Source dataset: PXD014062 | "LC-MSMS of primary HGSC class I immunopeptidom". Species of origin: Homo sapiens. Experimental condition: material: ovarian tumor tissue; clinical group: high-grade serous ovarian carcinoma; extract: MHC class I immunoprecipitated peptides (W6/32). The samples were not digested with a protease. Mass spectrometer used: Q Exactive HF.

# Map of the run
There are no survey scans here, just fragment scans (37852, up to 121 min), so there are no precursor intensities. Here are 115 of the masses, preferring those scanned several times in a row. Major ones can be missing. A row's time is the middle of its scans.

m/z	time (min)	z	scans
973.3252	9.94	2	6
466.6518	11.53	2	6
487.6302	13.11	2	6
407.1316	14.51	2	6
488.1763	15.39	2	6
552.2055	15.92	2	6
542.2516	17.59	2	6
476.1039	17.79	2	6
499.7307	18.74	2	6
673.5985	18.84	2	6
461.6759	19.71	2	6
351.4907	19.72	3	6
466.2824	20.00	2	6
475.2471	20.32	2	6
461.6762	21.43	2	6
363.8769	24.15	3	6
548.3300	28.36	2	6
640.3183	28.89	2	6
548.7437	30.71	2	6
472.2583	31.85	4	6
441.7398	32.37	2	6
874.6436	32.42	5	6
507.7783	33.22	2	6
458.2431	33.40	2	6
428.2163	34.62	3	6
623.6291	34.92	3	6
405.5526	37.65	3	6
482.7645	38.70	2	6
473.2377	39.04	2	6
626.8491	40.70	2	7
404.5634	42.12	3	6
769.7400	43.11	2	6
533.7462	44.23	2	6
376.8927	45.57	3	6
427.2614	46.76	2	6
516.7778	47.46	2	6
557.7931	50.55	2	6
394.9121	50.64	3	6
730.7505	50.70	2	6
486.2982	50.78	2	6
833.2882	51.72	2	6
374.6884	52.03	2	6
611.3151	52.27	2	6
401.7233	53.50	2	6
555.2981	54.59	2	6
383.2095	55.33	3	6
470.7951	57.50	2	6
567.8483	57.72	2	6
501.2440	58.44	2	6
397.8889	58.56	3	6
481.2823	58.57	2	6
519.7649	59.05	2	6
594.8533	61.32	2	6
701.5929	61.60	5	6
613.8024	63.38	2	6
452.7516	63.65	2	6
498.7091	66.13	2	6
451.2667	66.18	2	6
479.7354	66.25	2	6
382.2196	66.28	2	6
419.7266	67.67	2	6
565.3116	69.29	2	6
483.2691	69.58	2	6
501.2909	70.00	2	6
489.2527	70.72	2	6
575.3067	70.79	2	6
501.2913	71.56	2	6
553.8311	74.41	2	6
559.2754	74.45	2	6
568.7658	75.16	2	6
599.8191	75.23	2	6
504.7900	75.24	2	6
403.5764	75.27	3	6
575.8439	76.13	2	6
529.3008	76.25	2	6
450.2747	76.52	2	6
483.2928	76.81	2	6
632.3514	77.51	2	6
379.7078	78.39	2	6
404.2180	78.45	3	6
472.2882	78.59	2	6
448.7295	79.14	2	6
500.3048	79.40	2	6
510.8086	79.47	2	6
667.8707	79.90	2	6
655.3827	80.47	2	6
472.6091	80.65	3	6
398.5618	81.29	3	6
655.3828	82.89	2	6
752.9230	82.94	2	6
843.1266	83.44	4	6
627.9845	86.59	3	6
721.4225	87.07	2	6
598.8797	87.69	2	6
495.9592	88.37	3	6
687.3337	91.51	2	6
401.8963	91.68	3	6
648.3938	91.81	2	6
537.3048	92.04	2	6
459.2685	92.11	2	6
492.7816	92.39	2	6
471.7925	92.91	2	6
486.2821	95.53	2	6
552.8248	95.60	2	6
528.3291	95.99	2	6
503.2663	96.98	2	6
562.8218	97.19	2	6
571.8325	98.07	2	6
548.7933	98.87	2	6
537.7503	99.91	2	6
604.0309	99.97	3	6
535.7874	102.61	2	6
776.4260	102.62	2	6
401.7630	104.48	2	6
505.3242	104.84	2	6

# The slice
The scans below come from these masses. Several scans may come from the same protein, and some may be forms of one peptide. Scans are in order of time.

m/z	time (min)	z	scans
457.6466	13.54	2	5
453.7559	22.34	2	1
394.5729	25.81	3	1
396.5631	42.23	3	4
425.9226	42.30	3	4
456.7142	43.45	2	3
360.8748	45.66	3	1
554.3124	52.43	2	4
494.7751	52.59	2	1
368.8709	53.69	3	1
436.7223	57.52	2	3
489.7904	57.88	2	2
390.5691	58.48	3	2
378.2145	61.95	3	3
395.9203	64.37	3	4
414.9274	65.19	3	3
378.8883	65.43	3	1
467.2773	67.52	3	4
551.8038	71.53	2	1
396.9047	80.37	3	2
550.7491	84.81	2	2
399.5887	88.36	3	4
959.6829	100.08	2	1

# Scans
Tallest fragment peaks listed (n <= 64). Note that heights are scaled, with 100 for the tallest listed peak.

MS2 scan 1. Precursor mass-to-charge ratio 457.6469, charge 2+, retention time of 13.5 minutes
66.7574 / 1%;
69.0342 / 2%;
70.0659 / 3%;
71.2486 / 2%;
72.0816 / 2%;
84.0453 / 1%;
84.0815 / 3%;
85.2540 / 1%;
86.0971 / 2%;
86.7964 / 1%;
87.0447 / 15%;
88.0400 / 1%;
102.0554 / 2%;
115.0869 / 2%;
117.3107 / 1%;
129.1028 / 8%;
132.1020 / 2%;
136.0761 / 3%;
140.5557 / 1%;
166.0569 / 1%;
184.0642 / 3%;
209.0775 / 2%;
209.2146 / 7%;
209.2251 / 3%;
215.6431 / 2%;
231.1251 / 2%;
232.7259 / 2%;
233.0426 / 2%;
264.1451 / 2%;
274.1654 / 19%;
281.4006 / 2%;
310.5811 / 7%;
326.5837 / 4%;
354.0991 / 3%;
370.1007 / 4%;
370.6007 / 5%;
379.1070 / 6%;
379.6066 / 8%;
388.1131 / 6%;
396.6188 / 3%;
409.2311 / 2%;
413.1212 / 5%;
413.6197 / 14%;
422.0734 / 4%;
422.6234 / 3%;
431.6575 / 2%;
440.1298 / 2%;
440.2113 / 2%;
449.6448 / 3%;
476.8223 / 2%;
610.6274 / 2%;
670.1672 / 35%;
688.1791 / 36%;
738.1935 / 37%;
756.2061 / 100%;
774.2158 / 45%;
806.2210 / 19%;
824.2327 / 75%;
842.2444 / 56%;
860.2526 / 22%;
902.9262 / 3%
Match: TGEECDCGT - weak
Ions assigned: 84.0453 = Imm-E-H2O; 88.0400 = Imm-D; 102.0554 = y1-H2O; 738.1935 = b7; 756.2061 = y7

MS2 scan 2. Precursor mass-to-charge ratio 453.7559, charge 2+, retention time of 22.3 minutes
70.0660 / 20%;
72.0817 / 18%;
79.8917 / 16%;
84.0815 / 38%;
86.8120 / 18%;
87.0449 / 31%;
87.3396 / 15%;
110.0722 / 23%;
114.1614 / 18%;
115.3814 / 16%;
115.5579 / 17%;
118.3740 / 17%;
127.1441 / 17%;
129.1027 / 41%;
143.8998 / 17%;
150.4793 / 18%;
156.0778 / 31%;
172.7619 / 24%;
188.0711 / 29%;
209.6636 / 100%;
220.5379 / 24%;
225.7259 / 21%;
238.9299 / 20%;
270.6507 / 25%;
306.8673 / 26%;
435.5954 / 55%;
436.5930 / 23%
Match: no peptide assigned

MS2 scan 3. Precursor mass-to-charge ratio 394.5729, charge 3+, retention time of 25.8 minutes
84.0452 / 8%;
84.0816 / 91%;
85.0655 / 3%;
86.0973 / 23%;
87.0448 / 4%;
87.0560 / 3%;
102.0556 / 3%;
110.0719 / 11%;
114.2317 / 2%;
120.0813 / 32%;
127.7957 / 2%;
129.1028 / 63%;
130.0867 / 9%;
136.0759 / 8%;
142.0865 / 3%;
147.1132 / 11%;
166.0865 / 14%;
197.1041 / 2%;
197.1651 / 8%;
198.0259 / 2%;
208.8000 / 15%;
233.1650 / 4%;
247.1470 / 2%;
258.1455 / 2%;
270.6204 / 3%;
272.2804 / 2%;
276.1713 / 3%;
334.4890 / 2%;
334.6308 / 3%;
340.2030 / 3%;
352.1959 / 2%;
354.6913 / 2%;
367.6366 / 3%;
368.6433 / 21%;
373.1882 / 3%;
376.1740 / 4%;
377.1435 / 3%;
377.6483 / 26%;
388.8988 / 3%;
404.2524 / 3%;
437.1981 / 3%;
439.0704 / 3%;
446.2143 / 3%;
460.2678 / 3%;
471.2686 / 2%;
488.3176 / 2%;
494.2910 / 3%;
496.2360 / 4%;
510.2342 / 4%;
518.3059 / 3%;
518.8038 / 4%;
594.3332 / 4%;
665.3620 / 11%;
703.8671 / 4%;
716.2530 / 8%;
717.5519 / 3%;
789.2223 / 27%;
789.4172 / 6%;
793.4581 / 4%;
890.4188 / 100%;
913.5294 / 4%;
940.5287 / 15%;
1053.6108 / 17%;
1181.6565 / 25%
Match: KIFKNFKEK - very strong
Ions assigned: 84.0452 = Imm-E-H2O; 84.0816 = Imm-K-NH3; 86.0973 = Imm-L/I; 87.0560 = Imm-N; 102.0556 = Imm-E; 120.0813 = Imm-F; 129.1028 = y1-H2O; 130.0867 = y1-NH3; 147.1132 = y1; 258.1455 = y2-H2O; 388.8988 = p-NH3(3+); 404.2524 = y3; 518.3059 = b8(2+); 665.3620 = y5; 793.4581 = y6; 940.5287 = y7; 1053.6108 = y8

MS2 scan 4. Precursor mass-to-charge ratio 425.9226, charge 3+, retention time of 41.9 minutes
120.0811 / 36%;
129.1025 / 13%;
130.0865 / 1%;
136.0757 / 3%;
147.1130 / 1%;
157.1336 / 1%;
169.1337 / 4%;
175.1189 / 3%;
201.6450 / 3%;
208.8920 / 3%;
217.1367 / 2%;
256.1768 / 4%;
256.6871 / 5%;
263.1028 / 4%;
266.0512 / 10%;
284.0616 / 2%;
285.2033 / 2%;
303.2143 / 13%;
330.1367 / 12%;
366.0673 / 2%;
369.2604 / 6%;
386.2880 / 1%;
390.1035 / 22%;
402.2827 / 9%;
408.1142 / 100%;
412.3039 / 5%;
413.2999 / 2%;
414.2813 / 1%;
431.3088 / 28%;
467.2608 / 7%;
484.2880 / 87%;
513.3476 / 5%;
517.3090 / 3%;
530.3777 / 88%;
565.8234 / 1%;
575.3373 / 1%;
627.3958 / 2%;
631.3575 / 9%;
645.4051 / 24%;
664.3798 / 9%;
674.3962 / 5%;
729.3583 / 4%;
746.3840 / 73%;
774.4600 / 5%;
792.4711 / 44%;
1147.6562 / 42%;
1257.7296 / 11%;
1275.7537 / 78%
Match: RVLDFDVKRK - very strong
Ions assigned: 120.0811 = b2-NH3(2+); 129.1025 = y1-H2O; 130.0865 = y1-NH3; 147.1130 = y1; 256.1768 = b2; 263.1028 = int. DF; 285.2033 = y2-H2O; 303.2143 = y2; 369.2604 = b3; 413.2999 = y3-H2O; 414.2813 = y3-NH3; 431.3088 = y3; 467.2608 = b4-NH3; 484.2880 = b4; 513.3476 = y4-NH3; 530.3777 = y4; 627.3958 = y5-H2O; 631.3575 = b5; 645.4051 = y5; 729.3583 = b6-NH3; 746.3840 = b6; 774.4600 = y6-H2O; 792.4711 = y6; 1275.7537 = p

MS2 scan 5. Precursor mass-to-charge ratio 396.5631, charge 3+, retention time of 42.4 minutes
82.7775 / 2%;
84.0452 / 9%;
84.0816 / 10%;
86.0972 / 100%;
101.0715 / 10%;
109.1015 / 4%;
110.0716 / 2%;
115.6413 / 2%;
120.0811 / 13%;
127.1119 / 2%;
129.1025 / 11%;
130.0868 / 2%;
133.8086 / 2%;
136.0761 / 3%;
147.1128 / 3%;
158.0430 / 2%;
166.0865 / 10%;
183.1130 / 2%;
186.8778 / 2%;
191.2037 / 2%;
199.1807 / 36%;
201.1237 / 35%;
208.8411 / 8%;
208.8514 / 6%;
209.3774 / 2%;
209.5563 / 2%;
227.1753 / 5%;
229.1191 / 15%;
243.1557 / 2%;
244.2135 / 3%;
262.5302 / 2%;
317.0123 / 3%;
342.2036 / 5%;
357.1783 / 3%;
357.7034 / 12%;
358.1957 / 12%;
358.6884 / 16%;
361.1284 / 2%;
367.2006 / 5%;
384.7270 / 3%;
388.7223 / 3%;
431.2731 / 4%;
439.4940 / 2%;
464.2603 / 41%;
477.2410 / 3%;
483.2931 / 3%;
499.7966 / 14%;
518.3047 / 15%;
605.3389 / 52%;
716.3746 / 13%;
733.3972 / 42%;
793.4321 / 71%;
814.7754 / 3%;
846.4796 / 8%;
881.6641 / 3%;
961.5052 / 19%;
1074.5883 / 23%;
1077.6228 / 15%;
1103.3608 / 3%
Match: LLDIQSSGRAK - very strong
Ions assigned: 84.0452 = Imm-Q-NH3; 84.0816 = Imm-K-NH3; 86.0972 = Imm-L/I; 101.0715 = Imm-Q; 129.1025 = y1-H2O; 130.0868 = y1-NH3; 147.1128 = y1; 199.1807 = a2; 201.1237 = y2-NH3; 227.1753 = b2; 229.1191 = int. LD; 342.2036 = b3; 357.1783 = int. DIQ; 358.1957 = y7-H2O(2+); 358.6884 = y7-NH3(2+); 367.2006 = y7(2+); 431.2731 = y4; 518.3047 = y5; 605.3389 = y6; 716.3746 = y7-NH3; 733.3972 = y7; 846.4796 = y8; 961.5052 = y9; 1074.5883 = y10

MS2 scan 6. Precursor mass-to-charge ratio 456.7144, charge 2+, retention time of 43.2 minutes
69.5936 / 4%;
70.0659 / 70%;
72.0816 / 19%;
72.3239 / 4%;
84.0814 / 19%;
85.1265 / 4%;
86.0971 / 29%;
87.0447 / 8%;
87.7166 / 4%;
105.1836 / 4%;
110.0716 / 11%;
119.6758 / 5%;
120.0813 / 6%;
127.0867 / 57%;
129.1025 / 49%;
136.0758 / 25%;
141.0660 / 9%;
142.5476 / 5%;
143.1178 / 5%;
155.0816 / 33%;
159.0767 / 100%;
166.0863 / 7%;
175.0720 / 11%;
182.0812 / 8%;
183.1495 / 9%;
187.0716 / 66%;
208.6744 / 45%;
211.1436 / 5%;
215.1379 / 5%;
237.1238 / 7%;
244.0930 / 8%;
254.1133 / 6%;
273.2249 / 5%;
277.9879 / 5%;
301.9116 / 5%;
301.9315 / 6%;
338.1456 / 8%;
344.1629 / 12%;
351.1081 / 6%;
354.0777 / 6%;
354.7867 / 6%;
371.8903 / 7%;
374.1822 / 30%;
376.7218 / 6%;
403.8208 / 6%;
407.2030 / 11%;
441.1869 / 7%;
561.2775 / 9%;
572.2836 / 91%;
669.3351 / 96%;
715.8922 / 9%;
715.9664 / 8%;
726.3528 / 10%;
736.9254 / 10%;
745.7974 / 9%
Match: DAGPPTHAF - very strong
Ions assigned: 70.0659 = Imm-P; 110.0716 = Imm-H; 120.0813 = Imm-F; 127.0867 = int. GP-CO; 155.0816 = int. GP; 159.0767 = a2; 166.0863 = y1; 187.0716 = b2; 237.1238 = y2; 244.0930 = b3; 374.1822 = y3; 407.2030 = int. PTHA; 572.2836 = y5; 669.3351 = y6; 726.3528 = y7

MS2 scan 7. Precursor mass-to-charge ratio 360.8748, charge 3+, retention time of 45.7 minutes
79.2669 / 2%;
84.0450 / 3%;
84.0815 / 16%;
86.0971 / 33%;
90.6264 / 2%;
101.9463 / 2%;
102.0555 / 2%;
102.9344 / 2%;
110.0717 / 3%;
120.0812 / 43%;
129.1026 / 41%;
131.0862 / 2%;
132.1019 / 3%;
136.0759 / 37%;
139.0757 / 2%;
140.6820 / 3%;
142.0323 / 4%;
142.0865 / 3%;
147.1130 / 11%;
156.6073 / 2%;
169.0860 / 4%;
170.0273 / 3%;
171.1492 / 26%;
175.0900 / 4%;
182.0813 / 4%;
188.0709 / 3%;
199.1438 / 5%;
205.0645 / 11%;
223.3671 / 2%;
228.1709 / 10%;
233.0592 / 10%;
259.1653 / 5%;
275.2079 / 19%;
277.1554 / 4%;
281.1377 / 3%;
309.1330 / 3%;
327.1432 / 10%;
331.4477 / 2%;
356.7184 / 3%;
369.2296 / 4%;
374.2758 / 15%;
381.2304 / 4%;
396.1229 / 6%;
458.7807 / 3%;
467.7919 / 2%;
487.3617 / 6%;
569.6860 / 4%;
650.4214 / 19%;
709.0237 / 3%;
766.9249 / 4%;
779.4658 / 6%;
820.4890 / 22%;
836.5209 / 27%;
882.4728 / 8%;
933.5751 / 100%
Match: VVCEYIVKK - very strong
Ions assigned: 84.0450 = Imm-E-H2O; 84.0815 = Imm-K-NH3; 86.0971 = Imm-L/I; 102.0555 = Imm-E; 129.1026 = y1-H2O; 136.0759 = Imm-Y; 147.1130 = y1; 171.1492 = a2; 199.1438 = b2; 275.2079 = y2; 374.2758 = y3; 381.2304 = y6-H2O(2+); 396.1229 = int. CEY; 487.3617 = y4; 650.4214 = y5; 779.4658 = y6; 882.4728 = y7

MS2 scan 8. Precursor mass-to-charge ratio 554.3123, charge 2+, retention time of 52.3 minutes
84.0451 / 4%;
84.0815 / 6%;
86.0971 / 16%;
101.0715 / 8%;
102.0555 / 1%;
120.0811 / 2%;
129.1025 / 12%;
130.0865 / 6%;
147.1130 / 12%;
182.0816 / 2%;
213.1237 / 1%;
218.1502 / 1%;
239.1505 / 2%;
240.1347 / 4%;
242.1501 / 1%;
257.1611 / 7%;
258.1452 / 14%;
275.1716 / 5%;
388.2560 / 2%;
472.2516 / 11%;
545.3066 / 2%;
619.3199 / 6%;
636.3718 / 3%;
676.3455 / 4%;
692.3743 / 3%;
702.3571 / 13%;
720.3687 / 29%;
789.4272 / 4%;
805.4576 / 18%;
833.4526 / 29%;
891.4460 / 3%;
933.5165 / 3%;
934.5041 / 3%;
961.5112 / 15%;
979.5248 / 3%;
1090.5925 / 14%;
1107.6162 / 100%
Match: RLSDFTIQK - very strong
Ions assigned: 84.0451 = Imm-Q-NH3; 84.0815 = Imm-K-NH3; 86.0971 = Imm-L/I; 101.0715 = Imm-Q; 120.0811 = Imm-F; 129.1025 = y1-H2O; 130.0865 = y1-NH3; 147.1130 = y1; 242.1501 = int. IQ; 257.1611 = y2-H2O; 258.1452 = y2-NH3; 275.1716 = y2; 388.2560 = y3; 472.2516 = b4; 545.3066 = p-H2O(2+); 619.3199 = b5; 636.3718 = y5; 692.3743 = a6; 702.3571 = b6-H2O; 720.3687 = b6; 805.4576 = a7; 833.4526 = b7; 933.5165 = a8; 961.5112 = b8; 1107.6162 = p

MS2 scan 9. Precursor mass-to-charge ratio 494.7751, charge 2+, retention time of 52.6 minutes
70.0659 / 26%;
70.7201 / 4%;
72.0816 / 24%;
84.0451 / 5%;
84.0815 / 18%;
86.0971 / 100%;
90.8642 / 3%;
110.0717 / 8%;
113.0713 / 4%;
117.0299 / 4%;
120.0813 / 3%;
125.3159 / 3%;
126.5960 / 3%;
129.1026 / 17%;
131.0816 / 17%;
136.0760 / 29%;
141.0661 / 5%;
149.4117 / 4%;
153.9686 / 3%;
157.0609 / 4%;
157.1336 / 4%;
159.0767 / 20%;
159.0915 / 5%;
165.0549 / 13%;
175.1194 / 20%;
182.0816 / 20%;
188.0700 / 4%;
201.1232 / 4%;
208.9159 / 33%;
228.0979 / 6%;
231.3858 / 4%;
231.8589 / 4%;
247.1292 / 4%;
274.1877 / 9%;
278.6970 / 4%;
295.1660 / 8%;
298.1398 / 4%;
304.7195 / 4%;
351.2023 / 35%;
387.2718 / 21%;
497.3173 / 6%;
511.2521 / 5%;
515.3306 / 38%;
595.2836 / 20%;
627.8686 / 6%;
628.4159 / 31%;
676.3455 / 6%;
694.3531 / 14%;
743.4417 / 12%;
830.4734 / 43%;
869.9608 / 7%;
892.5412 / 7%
Match: GTSDLQLVR - very strong
Ions assigned: 72.0816 = Imm-V; 84.0451 = Imm-Q-NH3; 86.0971 = Imm-L/I; 131.0816 = a2; 141.0661 = b2-H2O; 159.0767 = b2; 175.1194 = y1; 228.0979 = b3-H2O; 274.1877 = y2; 387.2718 = y3; 497.3173 = y4-H2O; 515.3306 = y4; 628.4159 = y5; 743.4417 = y6; 830.4734 = y7

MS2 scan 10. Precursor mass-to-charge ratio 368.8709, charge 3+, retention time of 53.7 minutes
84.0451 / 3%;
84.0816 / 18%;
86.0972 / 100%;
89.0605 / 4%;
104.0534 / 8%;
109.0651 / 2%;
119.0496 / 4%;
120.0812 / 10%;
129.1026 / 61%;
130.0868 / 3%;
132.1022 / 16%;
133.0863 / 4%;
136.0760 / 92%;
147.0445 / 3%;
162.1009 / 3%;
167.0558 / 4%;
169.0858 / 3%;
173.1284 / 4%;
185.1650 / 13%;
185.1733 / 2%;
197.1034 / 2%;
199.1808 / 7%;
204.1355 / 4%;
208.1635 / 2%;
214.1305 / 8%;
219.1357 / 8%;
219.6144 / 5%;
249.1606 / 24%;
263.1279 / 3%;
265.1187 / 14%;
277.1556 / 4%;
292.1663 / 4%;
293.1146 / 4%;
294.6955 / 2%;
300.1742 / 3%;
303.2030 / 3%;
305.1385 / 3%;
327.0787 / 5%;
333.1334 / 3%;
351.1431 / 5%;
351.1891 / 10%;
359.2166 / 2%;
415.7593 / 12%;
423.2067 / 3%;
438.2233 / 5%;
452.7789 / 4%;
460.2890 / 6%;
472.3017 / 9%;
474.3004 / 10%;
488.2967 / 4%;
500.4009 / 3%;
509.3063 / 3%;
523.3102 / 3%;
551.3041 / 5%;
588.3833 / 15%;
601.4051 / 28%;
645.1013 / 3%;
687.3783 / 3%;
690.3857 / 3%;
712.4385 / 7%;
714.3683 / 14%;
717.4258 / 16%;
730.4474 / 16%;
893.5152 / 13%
Match: GRHSLYKML - very strong
Ions assigned: 84.0816 = Imm-K-NH3; 86.0972 = Imm-L/I; 104.0534 = Imm-M; 132.1022 = y1; 136.0760 = Imm-Y; 197.1034 = b2-NH3; 214.1305 = b2; 219.6144 = b4(2+); 351.1891 = b3; 423.2067 = int. YKM; 438.2233 = b4; 523.3102 = a5; 551.3041 = b5; 714.3683 = b6

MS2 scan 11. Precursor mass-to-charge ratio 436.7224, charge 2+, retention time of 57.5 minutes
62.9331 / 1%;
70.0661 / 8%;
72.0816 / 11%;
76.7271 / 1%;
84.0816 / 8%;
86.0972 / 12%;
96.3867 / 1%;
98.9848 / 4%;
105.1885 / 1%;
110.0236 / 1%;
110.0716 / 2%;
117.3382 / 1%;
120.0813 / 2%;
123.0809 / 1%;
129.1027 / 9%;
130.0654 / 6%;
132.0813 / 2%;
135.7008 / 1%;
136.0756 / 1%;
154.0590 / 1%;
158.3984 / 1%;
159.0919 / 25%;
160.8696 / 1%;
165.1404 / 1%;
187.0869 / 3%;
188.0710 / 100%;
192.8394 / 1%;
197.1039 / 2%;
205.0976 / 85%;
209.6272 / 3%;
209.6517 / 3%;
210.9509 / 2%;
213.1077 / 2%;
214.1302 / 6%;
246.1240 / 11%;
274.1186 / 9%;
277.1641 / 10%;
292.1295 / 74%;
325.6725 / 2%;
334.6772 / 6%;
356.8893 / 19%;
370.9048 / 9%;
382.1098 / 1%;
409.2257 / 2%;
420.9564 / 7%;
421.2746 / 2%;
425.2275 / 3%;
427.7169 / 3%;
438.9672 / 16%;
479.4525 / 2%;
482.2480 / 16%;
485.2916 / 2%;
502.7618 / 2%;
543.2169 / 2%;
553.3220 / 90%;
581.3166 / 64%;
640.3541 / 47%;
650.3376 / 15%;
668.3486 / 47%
Match: GRGPGGVSW - very strong
Ions assigned: 70.0661 = Imm-P; 72.0816 = Imm-V; 159.0919 = Imm-W; 187.0869 = y1-H2O; 197.1039 = b2-NH3; 205.0976 = y1; 214.1302 = b2; 274.1186 = y2-H2O; 292.1295 = y2; 325.6725 = b8-H2O(2+); 334.6772 = b8(2+); 425.2275 = b5; 427.7169 = p-H2O(2+); 482.2480 = b6; 553.3220 = a7; 581.3166 = b7; 640.3541 = a8; 650.3376 = b8-H2O; 668.3486 = b8

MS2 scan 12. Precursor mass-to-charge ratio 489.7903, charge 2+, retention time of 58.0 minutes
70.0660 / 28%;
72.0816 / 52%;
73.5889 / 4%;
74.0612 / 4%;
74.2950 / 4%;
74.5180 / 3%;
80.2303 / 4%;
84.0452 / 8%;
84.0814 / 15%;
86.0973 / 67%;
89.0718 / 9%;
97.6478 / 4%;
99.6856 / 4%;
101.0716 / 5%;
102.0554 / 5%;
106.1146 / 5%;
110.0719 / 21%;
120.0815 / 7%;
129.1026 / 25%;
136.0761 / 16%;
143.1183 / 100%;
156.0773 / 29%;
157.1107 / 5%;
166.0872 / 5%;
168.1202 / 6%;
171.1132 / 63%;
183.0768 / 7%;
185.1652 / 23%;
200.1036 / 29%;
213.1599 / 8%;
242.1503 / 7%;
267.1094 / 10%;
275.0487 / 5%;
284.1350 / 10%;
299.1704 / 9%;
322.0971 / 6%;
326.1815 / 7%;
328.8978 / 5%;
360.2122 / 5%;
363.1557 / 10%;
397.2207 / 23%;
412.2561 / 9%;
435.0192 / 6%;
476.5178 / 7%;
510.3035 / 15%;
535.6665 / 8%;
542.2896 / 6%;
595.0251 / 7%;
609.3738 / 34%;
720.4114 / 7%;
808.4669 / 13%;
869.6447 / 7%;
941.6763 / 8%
Match: AVAQVLLQH - very strong
Ions assigned: 72.0816 = Imm-V; 84.0452 = Imm-Q-NH3; 86.0973 = Imm-L/I; 101.0716 = Imm-Q; 110.0719 = Imm-H; 143.1183 = a2; 156.0773 = y1; 171.1132 = b2; 185.1652 = int. VL-CO; 200.1036 = int. AQ; 213.1599 = int. VL; 242.1503 = b3; 267.1094 = y2-NH3; 284.1350 = y2; 299.1704 = int. VAQ; 397.2207 = y3; 412.2561 = int. AQVL; 510.3035 = y4; 609.3738 = y5; 720.4114 = y6-NH3; 808.4669 = y7

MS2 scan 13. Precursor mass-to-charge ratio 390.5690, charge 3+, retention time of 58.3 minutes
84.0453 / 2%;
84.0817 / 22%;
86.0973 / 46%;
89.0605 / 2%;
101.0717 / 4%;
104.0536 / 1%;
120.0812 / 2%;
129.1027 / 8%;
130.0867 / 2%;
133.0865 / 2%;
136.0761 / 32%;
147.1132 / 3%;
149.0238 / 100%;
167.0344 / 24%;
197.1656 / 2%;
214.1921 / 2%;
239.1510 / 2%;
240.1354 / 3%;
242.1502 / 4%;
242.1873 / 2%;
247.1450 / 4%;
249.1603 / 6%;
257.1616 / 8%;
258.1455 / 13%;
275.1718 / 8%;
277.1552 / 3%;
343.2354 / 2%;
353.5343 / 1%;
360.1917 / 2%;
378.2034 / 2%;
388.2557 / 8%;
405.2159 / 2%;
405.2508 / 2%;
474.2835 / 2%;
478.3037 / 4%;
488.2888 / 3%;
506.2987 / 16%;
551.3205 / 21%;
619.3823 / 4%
Match: ILTYKYLQK - very strong
Ions assigned: 84.0453 = Imm-Q-NH3; 84.0817 = Imm-K-NH3; 86.0973 = Imm-L/I; 101.0717 = Imm-Q; 129.1027 = y1-H2O; 130.0867 = y1-NH3; 136.0761 = Imm-Y; 147.1132 = y1; 257.1616 = y2-H2O; 258.1455 = y2-NH3; 275.1718 = y2; 360.1917 = int. LTY-H2O; 378.2034 = int. LTY; 388.2557 = y3; 405.2159 = int. YLQ; 405.2508 = int. KYL; 506.2987 = int. LTYK; 551.3205 = y4; 619.3823 = b5

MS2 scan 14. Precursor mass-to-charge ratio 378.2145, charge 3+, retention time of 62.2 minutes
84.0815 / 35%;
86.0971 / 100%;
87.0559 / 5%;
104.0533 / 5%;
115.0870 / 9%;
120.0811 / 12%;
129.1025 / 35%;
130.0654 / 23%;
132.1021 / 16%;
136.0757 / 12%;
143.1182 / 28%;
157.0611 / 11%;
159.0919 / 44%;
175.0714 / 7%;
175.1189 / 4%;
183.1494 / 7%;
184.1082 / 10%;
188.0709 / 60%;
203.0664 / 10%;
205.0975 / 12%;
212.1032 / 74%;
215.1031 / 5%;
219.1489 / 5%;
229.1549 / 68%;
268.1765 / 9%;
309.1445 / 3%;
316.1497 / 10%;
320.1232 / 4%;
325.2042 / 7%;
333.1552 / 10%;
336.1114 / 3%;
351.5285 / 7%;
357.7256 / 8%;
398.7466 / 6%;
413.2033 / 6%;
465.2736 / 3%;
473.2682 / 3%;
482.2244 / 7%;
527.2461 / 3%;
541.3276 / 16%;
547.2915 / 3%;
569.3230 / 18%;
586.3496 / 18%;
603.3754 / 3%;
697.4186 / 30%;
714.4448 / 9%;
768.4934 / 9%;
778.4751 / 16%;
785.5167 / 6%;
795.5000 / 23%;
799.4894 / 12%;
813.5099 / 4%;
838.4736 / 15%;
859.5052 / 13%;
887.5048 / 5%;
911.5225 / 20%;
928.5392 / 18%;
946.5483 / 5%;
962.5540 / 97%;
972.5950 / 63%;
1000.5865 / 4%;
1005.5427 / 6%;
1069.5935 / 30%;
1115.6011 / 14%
Match: KRMGLKVDW - very strong
Ions assigned: 84.0815 = Imm-K-NH3; 86.0971 = Imm-L/I; 104.0533 = Imm-M; 159.0919 = Imm-W; 205.0975 = y1; 268.1765 = b2-NH3; 320.1232 = y2; 357.7256 = b6(2+); 398.7466 = b7-NH3(2+); 473.2682 = b4; 547.2915 = y4; 569.3230 = b5-NH3; 586.3496 = b5; 697.4186 = b6-NH3; 714.4448 = b6; 785.5167 = a7; 795.5000 = b7-H2O; 813.5099 = b7; 928.5392 = b8

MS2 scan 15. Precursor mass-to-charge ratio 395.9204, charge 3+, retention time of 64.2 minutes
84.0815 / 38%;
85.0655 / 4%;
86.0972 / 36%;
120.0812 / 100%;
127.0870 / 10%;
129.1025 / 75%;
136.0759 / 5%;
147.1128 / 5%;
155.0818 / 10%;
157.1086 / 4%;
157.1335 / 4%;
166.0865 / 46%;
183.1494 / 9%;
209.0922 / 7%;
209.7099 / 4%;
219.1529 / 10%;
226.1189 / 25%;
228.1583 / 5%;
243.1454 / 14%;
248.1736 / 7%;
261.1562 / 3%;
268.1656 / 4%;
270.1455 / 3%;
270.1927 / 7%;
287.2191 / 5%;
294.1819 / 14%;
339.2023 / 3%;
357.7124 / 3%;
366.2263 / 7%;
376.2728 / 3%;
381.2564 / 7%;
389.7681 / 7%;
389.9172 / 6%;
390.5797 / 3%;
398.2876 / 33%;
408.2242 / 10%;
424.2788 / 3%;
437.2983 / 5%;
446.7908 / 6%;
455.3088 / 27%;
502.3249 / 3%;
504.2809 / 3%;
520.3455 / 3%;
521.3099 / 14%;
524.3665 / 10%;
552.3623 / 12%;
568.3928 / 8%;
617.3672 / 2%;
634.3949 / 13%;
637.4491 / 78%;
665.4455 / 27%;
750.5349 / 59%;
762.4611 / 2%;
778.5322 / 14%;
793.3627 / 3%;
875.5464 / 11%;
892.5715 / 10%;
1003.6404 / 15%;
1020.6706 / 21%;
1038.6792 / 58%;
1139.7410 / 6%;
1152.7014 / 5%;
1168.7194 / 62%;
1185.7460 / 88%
Match: RLKGPLLNKF - very strong
Ions assigned: 84.0815 = Imm-K-NH3; 86.0972 = Imm-L/I; 120.0812 = Imm-F; 127.0870 = b2-NH3(2+); 155.0818 = int. GP; 166.0865 = y1; 219.1529 = b4-H2O(2+); 228.1583 = b4(2+); 243.1454 = int. NK; 261.1562 = y4(2+); 268.1656 = int. GPL; 270.1927 = b2; 294.1819 = y2; 357.7124 = y6-NH3(2+); 366.2263 = y6(2+); 389.7681 = b7(2+); 389.9172 = p-H2O(3+); 398.2876 = b3; 408.2242 = y3; 437.2983 = b4-H2O; 446.7908 = b8(2+); 455.3088 = b4; 502.3249 = b9-NH3(2+); 504.2809 = y4-NH3; 521.3099 = y4; 524.3665 = a5; 552.3623 = b5; 617.3672 = y5-NH3; 634.3949 = y5; 637.4491 = a6; 665.4455 = b6; 750.5349 = a7; 778.5322 = b7; 875.5464 = b8-NH3; 892.5715 = b8; 1003.6404 = b9-NH3; 1020.6706 = b9; 1185.7460 = p

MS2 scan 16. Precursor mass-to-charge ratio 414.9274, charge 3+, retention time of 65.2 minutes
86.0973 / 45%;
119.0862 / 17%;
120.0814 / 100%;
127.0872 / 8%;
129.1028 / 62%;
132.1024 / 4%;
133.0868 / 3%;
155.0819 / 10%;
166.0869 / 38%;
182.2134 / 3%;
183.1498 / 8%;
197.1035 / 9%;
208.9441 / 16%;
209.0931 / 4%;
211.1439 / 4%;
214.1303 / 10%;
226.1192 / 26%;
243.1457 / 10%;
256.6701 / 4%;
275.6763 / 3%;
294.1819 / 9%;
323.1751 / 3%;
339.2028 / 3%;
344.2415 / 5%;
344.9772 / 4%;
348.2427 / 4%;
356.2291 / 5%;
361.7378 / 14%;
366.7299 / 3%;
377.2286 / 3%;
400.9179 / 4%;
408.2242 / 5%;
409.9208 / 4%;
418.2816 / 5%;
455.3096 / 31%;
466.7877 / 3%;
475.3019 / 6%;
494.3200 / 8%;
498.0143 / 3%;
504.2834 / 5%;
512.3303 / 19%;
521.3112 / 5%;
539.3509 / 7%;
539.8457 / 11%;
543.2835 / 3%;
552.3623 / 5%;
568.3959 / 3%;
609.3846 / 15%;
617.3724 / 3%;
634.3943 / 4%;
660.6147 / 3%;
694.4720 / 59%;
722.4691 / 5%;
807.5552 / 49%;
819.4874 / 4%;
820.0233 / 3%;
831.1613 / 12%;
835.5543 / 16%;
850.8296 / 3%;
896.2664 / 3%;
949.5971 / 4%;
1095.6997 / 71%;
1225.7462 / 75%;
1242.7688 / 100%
Against scan 15, the neutral mass is about 57.02 Da heavier. The peaks in common include scan 15's y1, y2, y3, y4 and y5. Moved by the same mass, divided by the ion's charge: that scan's b3 to 455.3096 (b4 here), b4 to 512.3303 (b5 here), b4(2+) to 256.6701 (b5(2+) here), b5 to 609.3846 (b6 here), b6 to 722.4691 (b7 here).
Match: GRLKGPLLNKF - very strong
Ions assigned: 86.0973 = Imm-L/I; 120.0814 = Imm-F; 166.0869 = y1; 197.1035 = b2-NH3; 214.1303 = b2; 256.6701 = b5(2+); 294.1819 = y2; 356.2291 = int. LNK; 361.7378 = b7(2+); 408.2242 = y3; 418.2816 = b8(2+); 455.3096 = b4; 466.7877 = b9-NH3(2+); 475.3019 = b9(2+); 494.3200 = b5-H2O; 504.2834 = y4-NH3; 512.3303 = b5; 521.3112 = y4; 539.3509 = b10(2+); 609.3846 = b6; 617.3724 = y5-NH3; 634.3943 = y5; 694.4720 = a7; 722.4691 = b7; 807.5552 = a8; 835.5543 = b8; 949.5971 = b9; 1242.7688 = p

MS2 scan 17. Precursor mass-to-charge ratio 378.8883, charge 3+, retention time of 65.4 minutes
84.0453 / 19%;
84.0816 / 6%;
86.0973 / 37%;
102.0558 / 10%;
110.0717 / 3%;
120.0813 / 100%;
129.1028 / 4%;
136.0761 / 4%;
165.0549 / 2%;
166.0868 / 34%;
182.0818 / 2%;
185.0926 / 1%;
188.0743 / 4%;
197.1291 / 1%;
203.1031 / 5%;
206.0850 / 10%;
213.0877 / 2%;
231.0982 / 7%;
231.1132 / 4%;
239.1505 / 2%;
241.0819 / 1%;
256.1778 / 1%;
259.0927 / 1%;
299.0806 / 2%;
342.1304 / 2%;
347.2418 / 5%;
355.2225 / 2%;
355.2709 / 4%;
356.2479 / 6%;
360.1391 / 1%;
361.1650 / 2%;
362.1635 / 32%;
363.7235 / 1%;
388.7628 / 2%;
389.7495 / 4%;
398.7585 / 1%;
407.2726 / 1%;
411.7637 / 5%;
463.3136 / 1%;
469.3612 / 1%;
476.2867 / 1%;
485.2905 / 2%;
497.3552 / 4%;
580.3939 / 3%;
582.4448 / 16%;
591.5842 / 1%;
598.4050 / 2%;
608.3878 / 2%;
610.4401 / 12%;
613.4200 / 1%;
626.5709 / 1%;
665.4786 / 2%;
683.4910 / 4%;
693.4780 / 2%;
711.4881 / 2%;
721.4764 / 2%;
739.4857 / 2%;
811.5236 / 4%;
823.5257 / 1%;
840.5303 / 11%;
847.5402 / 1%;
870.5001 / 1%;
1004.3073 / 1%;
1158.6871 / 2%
Match: VRKLITEEF - very strong
Ions assigned: 84.0453 = Imm-E-H2O; 84.0816 = Imm-K-NH3; 86.0973 = Imm-L/I; 102.0558 = Imm-E; 120.0813 = Imm-F; 166.0868 = y1; 203.1031 = int. TE-CO; 213.0877 = int. TE-H2O; 231.0982 = int. TE; 239.1505 = b2-NH3; 241.0819 = int. EE-H2O; 256.1778 = b2; 259.0927 = int. EE; 342.1304 = int. TEE-H2O; 347.2418 = b6-H2O(2+); 355.2709 = int. KLI; 356.2479 = b6(2+); 360.1391 = int. TEE; 411.7637 = b7-H2O(2+); 469.3612 = a4; 476.2867 = b8-H2O(2+); 485.2905 = b8(2+); 497.3552 = b4; 582.4448 = a5; 610.4401 = b5; 683.4910 = a6; 693.4780 = b6-H2O; 711.4881 = b6; 840.5303 = b7

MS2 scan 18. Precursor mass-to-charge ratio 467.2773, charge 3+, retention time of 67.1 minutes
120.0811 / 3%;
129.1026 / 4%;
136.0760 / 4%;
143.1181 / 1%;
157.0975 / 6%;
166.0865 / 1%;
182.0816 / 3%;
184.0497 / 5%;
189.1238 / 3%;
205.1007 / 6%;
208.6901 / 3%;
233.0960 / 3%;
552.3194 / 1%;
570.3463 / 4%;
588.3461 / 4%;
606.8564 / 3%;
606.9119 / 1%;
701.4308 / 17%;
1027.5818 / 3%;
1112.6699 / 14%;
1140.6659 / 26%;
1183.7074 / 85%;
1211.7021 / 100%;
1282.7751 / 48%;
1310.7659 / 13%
Match: unknown

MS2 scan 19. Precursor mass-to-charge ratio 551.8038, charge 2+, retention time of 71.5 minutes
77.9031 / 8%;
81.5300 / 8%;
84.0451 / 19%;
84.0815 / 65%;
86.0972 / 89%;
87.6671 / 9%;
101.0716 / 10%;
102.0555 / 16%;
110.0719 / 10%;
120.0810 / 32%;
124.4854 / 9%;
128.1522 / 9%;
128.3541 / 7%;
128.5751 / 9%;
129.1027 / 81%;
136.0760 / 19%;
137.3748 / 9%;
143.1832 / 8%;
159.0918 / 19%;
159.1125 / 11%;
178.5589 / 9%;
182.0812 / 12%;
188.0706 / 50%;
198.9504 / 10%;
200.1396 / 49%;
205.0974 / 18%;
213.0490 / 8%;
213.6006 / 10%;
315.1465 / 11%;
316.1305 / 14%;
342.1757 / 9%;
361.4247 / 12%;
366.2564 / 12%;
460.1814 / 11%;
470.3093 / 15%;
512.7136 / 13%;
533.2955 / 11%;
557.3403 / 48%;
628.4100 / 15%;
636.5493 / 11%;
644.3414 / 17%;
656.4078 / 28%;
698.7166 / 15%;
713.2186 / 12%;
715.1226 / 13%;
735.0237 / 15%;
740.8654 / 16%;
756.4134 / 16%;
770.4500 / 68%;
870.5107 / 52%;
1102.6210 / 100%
Match: IRSISVNQW - very strong
Ions assigned: 84.0451 = Imm-Q-NH3; 86.0972 = Imm-L/I; 101.0716 = Imm-Q; 159.0918 = Imm-W; 205.0974 = y1; 315.1465 = y2-H2O; 316.1305 = y2-NH3; 342.1757 = int. VNQ; 470.3093 = b4; 557.3403 = b5; 628.4100 = a6; 656.4078 = b6; 770.4500 = b7

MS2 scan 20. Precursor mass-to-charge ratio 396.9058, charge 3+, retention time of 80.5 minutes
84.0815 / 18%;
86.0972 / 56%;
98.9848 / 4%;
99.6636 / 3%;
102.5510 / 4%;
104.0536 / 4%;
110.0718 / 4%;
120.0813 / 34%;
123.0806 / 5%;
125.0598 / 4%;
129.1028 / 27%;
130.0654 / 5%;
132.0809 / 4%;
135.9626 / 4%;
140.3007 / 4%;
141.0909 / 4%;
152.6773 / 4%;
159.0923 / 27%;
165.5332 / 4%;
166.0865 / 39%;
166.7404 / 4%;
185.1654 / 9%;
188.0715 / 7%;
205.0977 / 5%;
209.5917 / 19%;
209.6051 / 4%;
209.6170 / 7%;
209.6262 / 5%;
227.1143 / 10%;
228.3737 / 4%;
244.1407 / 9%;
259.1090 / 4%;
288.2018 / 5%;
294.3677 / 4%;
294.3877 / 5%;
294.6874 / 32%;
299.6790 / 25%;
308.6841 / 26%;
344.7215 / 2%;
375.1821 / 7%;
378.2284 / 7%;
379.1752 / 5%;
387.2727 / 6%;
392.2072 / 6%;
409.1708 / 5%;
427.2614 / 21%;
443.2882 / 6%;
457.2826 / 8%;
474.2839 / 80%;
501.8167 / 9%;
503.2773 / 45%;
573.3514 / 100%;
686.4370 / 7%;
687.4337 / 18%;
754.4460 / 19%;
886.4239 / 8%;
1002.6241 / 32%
Match: SRMKLVLRW - very strong
Ions assigned: 84.0815 = Imm-K-NH3; 86.0972 = Imm-L/I; 104.0536 = Imm-M; 159.0923 = Imm-W; 205.0977 = y1; 227.1143 = b2-NH3; 244.1407 = b2; 299.6790 = b5-H2O(2+); 308.6841 = b5(2+); 375.1821 = b3; 474.2839 = y3; 503.2773 = b4; 573.3514 = y4; 686.4370 = y5

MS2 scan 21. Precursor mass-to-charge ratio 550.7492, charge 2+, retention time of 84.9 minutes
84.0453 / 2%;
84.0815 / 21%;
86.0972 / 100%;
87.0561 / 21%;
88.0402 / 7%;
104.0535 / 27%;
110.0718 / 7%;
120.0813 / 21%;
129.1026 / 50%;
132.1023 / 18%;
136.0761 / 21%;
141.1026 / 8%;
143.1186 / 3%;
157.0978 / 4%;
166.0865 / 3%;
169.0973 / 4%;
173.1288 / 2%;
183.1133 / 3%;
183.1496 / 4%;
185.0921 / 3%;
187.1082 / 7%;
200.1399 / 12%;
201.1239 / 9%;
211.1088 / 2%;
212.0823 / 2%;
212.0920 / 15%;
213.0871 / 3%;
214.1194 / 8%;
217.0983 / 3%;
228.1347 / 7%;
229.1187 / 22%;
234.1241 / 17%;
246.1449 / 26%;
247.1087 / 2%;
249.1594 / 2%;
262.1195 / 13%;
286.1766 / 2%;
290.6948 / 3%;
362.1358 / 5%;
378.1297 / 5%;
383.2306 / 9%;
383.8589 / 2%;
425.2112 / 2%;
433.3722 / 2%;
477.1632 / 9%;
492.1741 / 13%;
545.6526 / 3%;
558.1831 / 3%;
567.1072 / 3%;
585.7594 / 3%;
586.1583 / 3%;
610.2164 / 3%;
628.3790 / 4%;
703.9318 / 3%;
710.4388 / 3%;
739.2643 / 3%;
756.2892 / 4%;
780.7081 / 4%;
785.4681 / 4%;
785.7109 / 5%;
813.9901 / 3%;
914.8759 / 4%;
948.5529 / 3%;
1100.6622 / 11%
Match: NFDDYTVNL - strong
Ions assigned: 86.0972 = Imm-L/I; 87.0561 = a1; 88.0402 = Imm-D; 120.0813 = Imm-F; 132.1023 = y1; 136.0761 = Imm-Y; 173.1288 = int. TV-CO; 183.1133 = int. TV-H2O; 201.1239 = int. TV; 214.1194 = int. VN; 228.1347 = y2-H2O; 229.1187 = y2-NH3; 234.1241 = a2; 246.1449 = y2; 262.1195 = b2; 378.1297 = int. FDD; 492.1741 = b4; 739.2643 = b6-NH3; 756.2892 = b6

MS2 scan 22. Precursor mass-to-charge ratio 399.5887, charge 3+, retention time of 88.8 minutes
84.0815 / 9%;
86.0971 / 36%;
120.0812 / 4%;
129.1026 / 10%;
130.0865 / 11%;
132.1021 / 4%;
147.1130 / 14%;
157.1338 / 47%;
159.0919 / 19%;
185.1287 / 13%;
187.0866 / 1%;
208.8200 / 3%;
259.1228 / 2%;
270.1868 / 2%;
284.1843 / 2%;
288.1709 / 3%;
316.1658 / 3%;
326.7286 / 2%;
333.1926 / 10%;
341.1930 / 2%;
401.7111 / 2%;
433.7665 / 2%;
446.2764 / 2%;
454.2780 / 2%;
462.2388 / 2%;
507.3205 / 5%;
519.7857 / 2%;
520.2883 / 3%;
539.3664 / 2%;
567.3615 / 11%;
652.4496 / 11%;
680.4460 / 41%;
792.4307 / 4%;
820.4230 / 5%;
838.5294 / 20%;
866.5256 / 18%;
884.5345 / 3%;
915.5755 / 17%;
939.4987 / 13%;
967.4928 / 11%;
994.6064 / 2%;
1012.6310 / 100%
Match: ALPSRILLWK - strong
Ions assigned: 84.0815 = Imm-K-NH3; 86.0971 = Imm-L/I; 129.1026 = y1-H2O; 130.0865 = y1-NH3; 147.1130 = y1; 157.1338 = a2; 159.0919 = Imm-W; 185.1287 = b2; 316.1658 = y2-NH3; 333.1926 = y2; 341.1930 = int. PSR; 446.2764 = y3; 454.2780 = int. LPSR; 567.3615 = int. PSRIL; 680.4460 = int. PSRILL; 915.5755 = y7; 1012.6310 = y8

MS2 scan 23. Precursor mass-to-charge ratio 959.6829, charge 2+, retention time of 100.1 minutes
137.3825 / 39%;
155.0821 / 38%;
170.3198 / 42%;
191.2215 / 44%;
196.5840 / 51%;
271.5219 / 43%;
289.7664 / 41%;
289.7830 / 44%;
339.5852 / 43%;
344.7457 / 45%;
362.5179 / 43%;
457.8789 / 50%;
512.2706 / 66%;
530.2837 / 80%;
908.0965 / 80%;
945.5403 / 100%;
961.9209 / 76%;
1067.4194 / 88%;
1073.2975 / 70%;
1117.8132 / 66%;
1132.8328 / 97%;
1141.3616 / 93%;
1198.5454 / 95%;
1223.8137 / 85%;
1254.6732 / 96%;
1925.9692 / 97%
Match: unassigned

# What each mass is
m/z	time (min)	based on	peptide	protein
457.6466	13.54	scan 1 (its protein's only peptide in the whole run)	TGEECDCGT (uncertain)	ADAM22, if the peptide is right (rests on one peptide)
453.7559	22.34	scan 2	unassigned	-
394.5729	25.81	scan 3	KIFKNFKEK	COPB2
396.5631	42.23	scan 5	LLDIQSSGRAK	EIF3CL (or a close relative)
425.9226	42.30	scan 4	RVLDFDVKRK	HUWE1
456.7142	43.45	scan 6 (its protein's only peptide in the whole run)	DAGPPTHAF	PELI1 (or a close relative) (rests on one peptide)
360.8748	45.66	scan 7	VVCEYIVKK	EIF2S3 (or a close relative)
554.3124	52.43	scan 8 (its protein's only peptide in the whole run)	RLSDFTIQK	ZNF727 (rests on one peptide)
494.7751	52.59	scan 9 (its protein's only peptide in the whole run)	GTSDLQLVR	DIXDC1 (rests on one peptide)
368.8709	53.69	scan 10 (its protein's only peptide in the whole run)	GRHSLYKML	EIF3L (rests on one peptide)
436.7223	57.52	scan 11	GRGPGGVSW	MUC16
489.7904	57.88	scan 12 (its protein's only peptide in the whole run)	AVAQVLLQH	NYNRIN (rests on one peptide)
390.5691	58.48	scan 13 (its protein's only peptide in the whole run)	ILTYKYLQK	KIT (rests on one peptide)
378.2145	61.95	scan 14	KRMGLKVDW	LARS1
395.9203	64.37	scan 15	RLKGPLLNKF	C3
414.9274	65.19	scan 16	GRLKGPLLNKF	C3
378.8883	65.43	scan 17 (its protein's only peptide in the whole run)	VRKLITEEF	NDN (rests on one peptide)
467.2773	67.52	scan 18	unassigned	-
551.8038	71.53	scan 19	IRSISVNQW	HUWE1
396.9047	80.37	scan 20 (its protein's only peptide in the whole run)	SRMKLVLRW	OSBPL5 (rests on one peptide)
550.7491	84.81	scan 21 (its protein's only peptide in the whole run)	NFDDYTVNL	GFPT1 (rests on one peptide)
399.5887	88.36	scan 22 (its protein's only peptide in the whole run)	ALPSRILLWK	MXRA8 (rests on one peptide)
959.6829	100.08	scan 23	unassigned	-

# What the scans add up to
- Scans 4 and 19: 2 peptides of E3 ubiquitin-protein ligase HUWE1 (HUWE1, Q7Z6Z7). These scans cover residues 917-925 and 3990-3999 of its 4374 residues.
- Scans 15 and 16: 2 peptides of Complement C3 (C3, P01024). These scans cover residues 1200-1210 of its 1663 residues.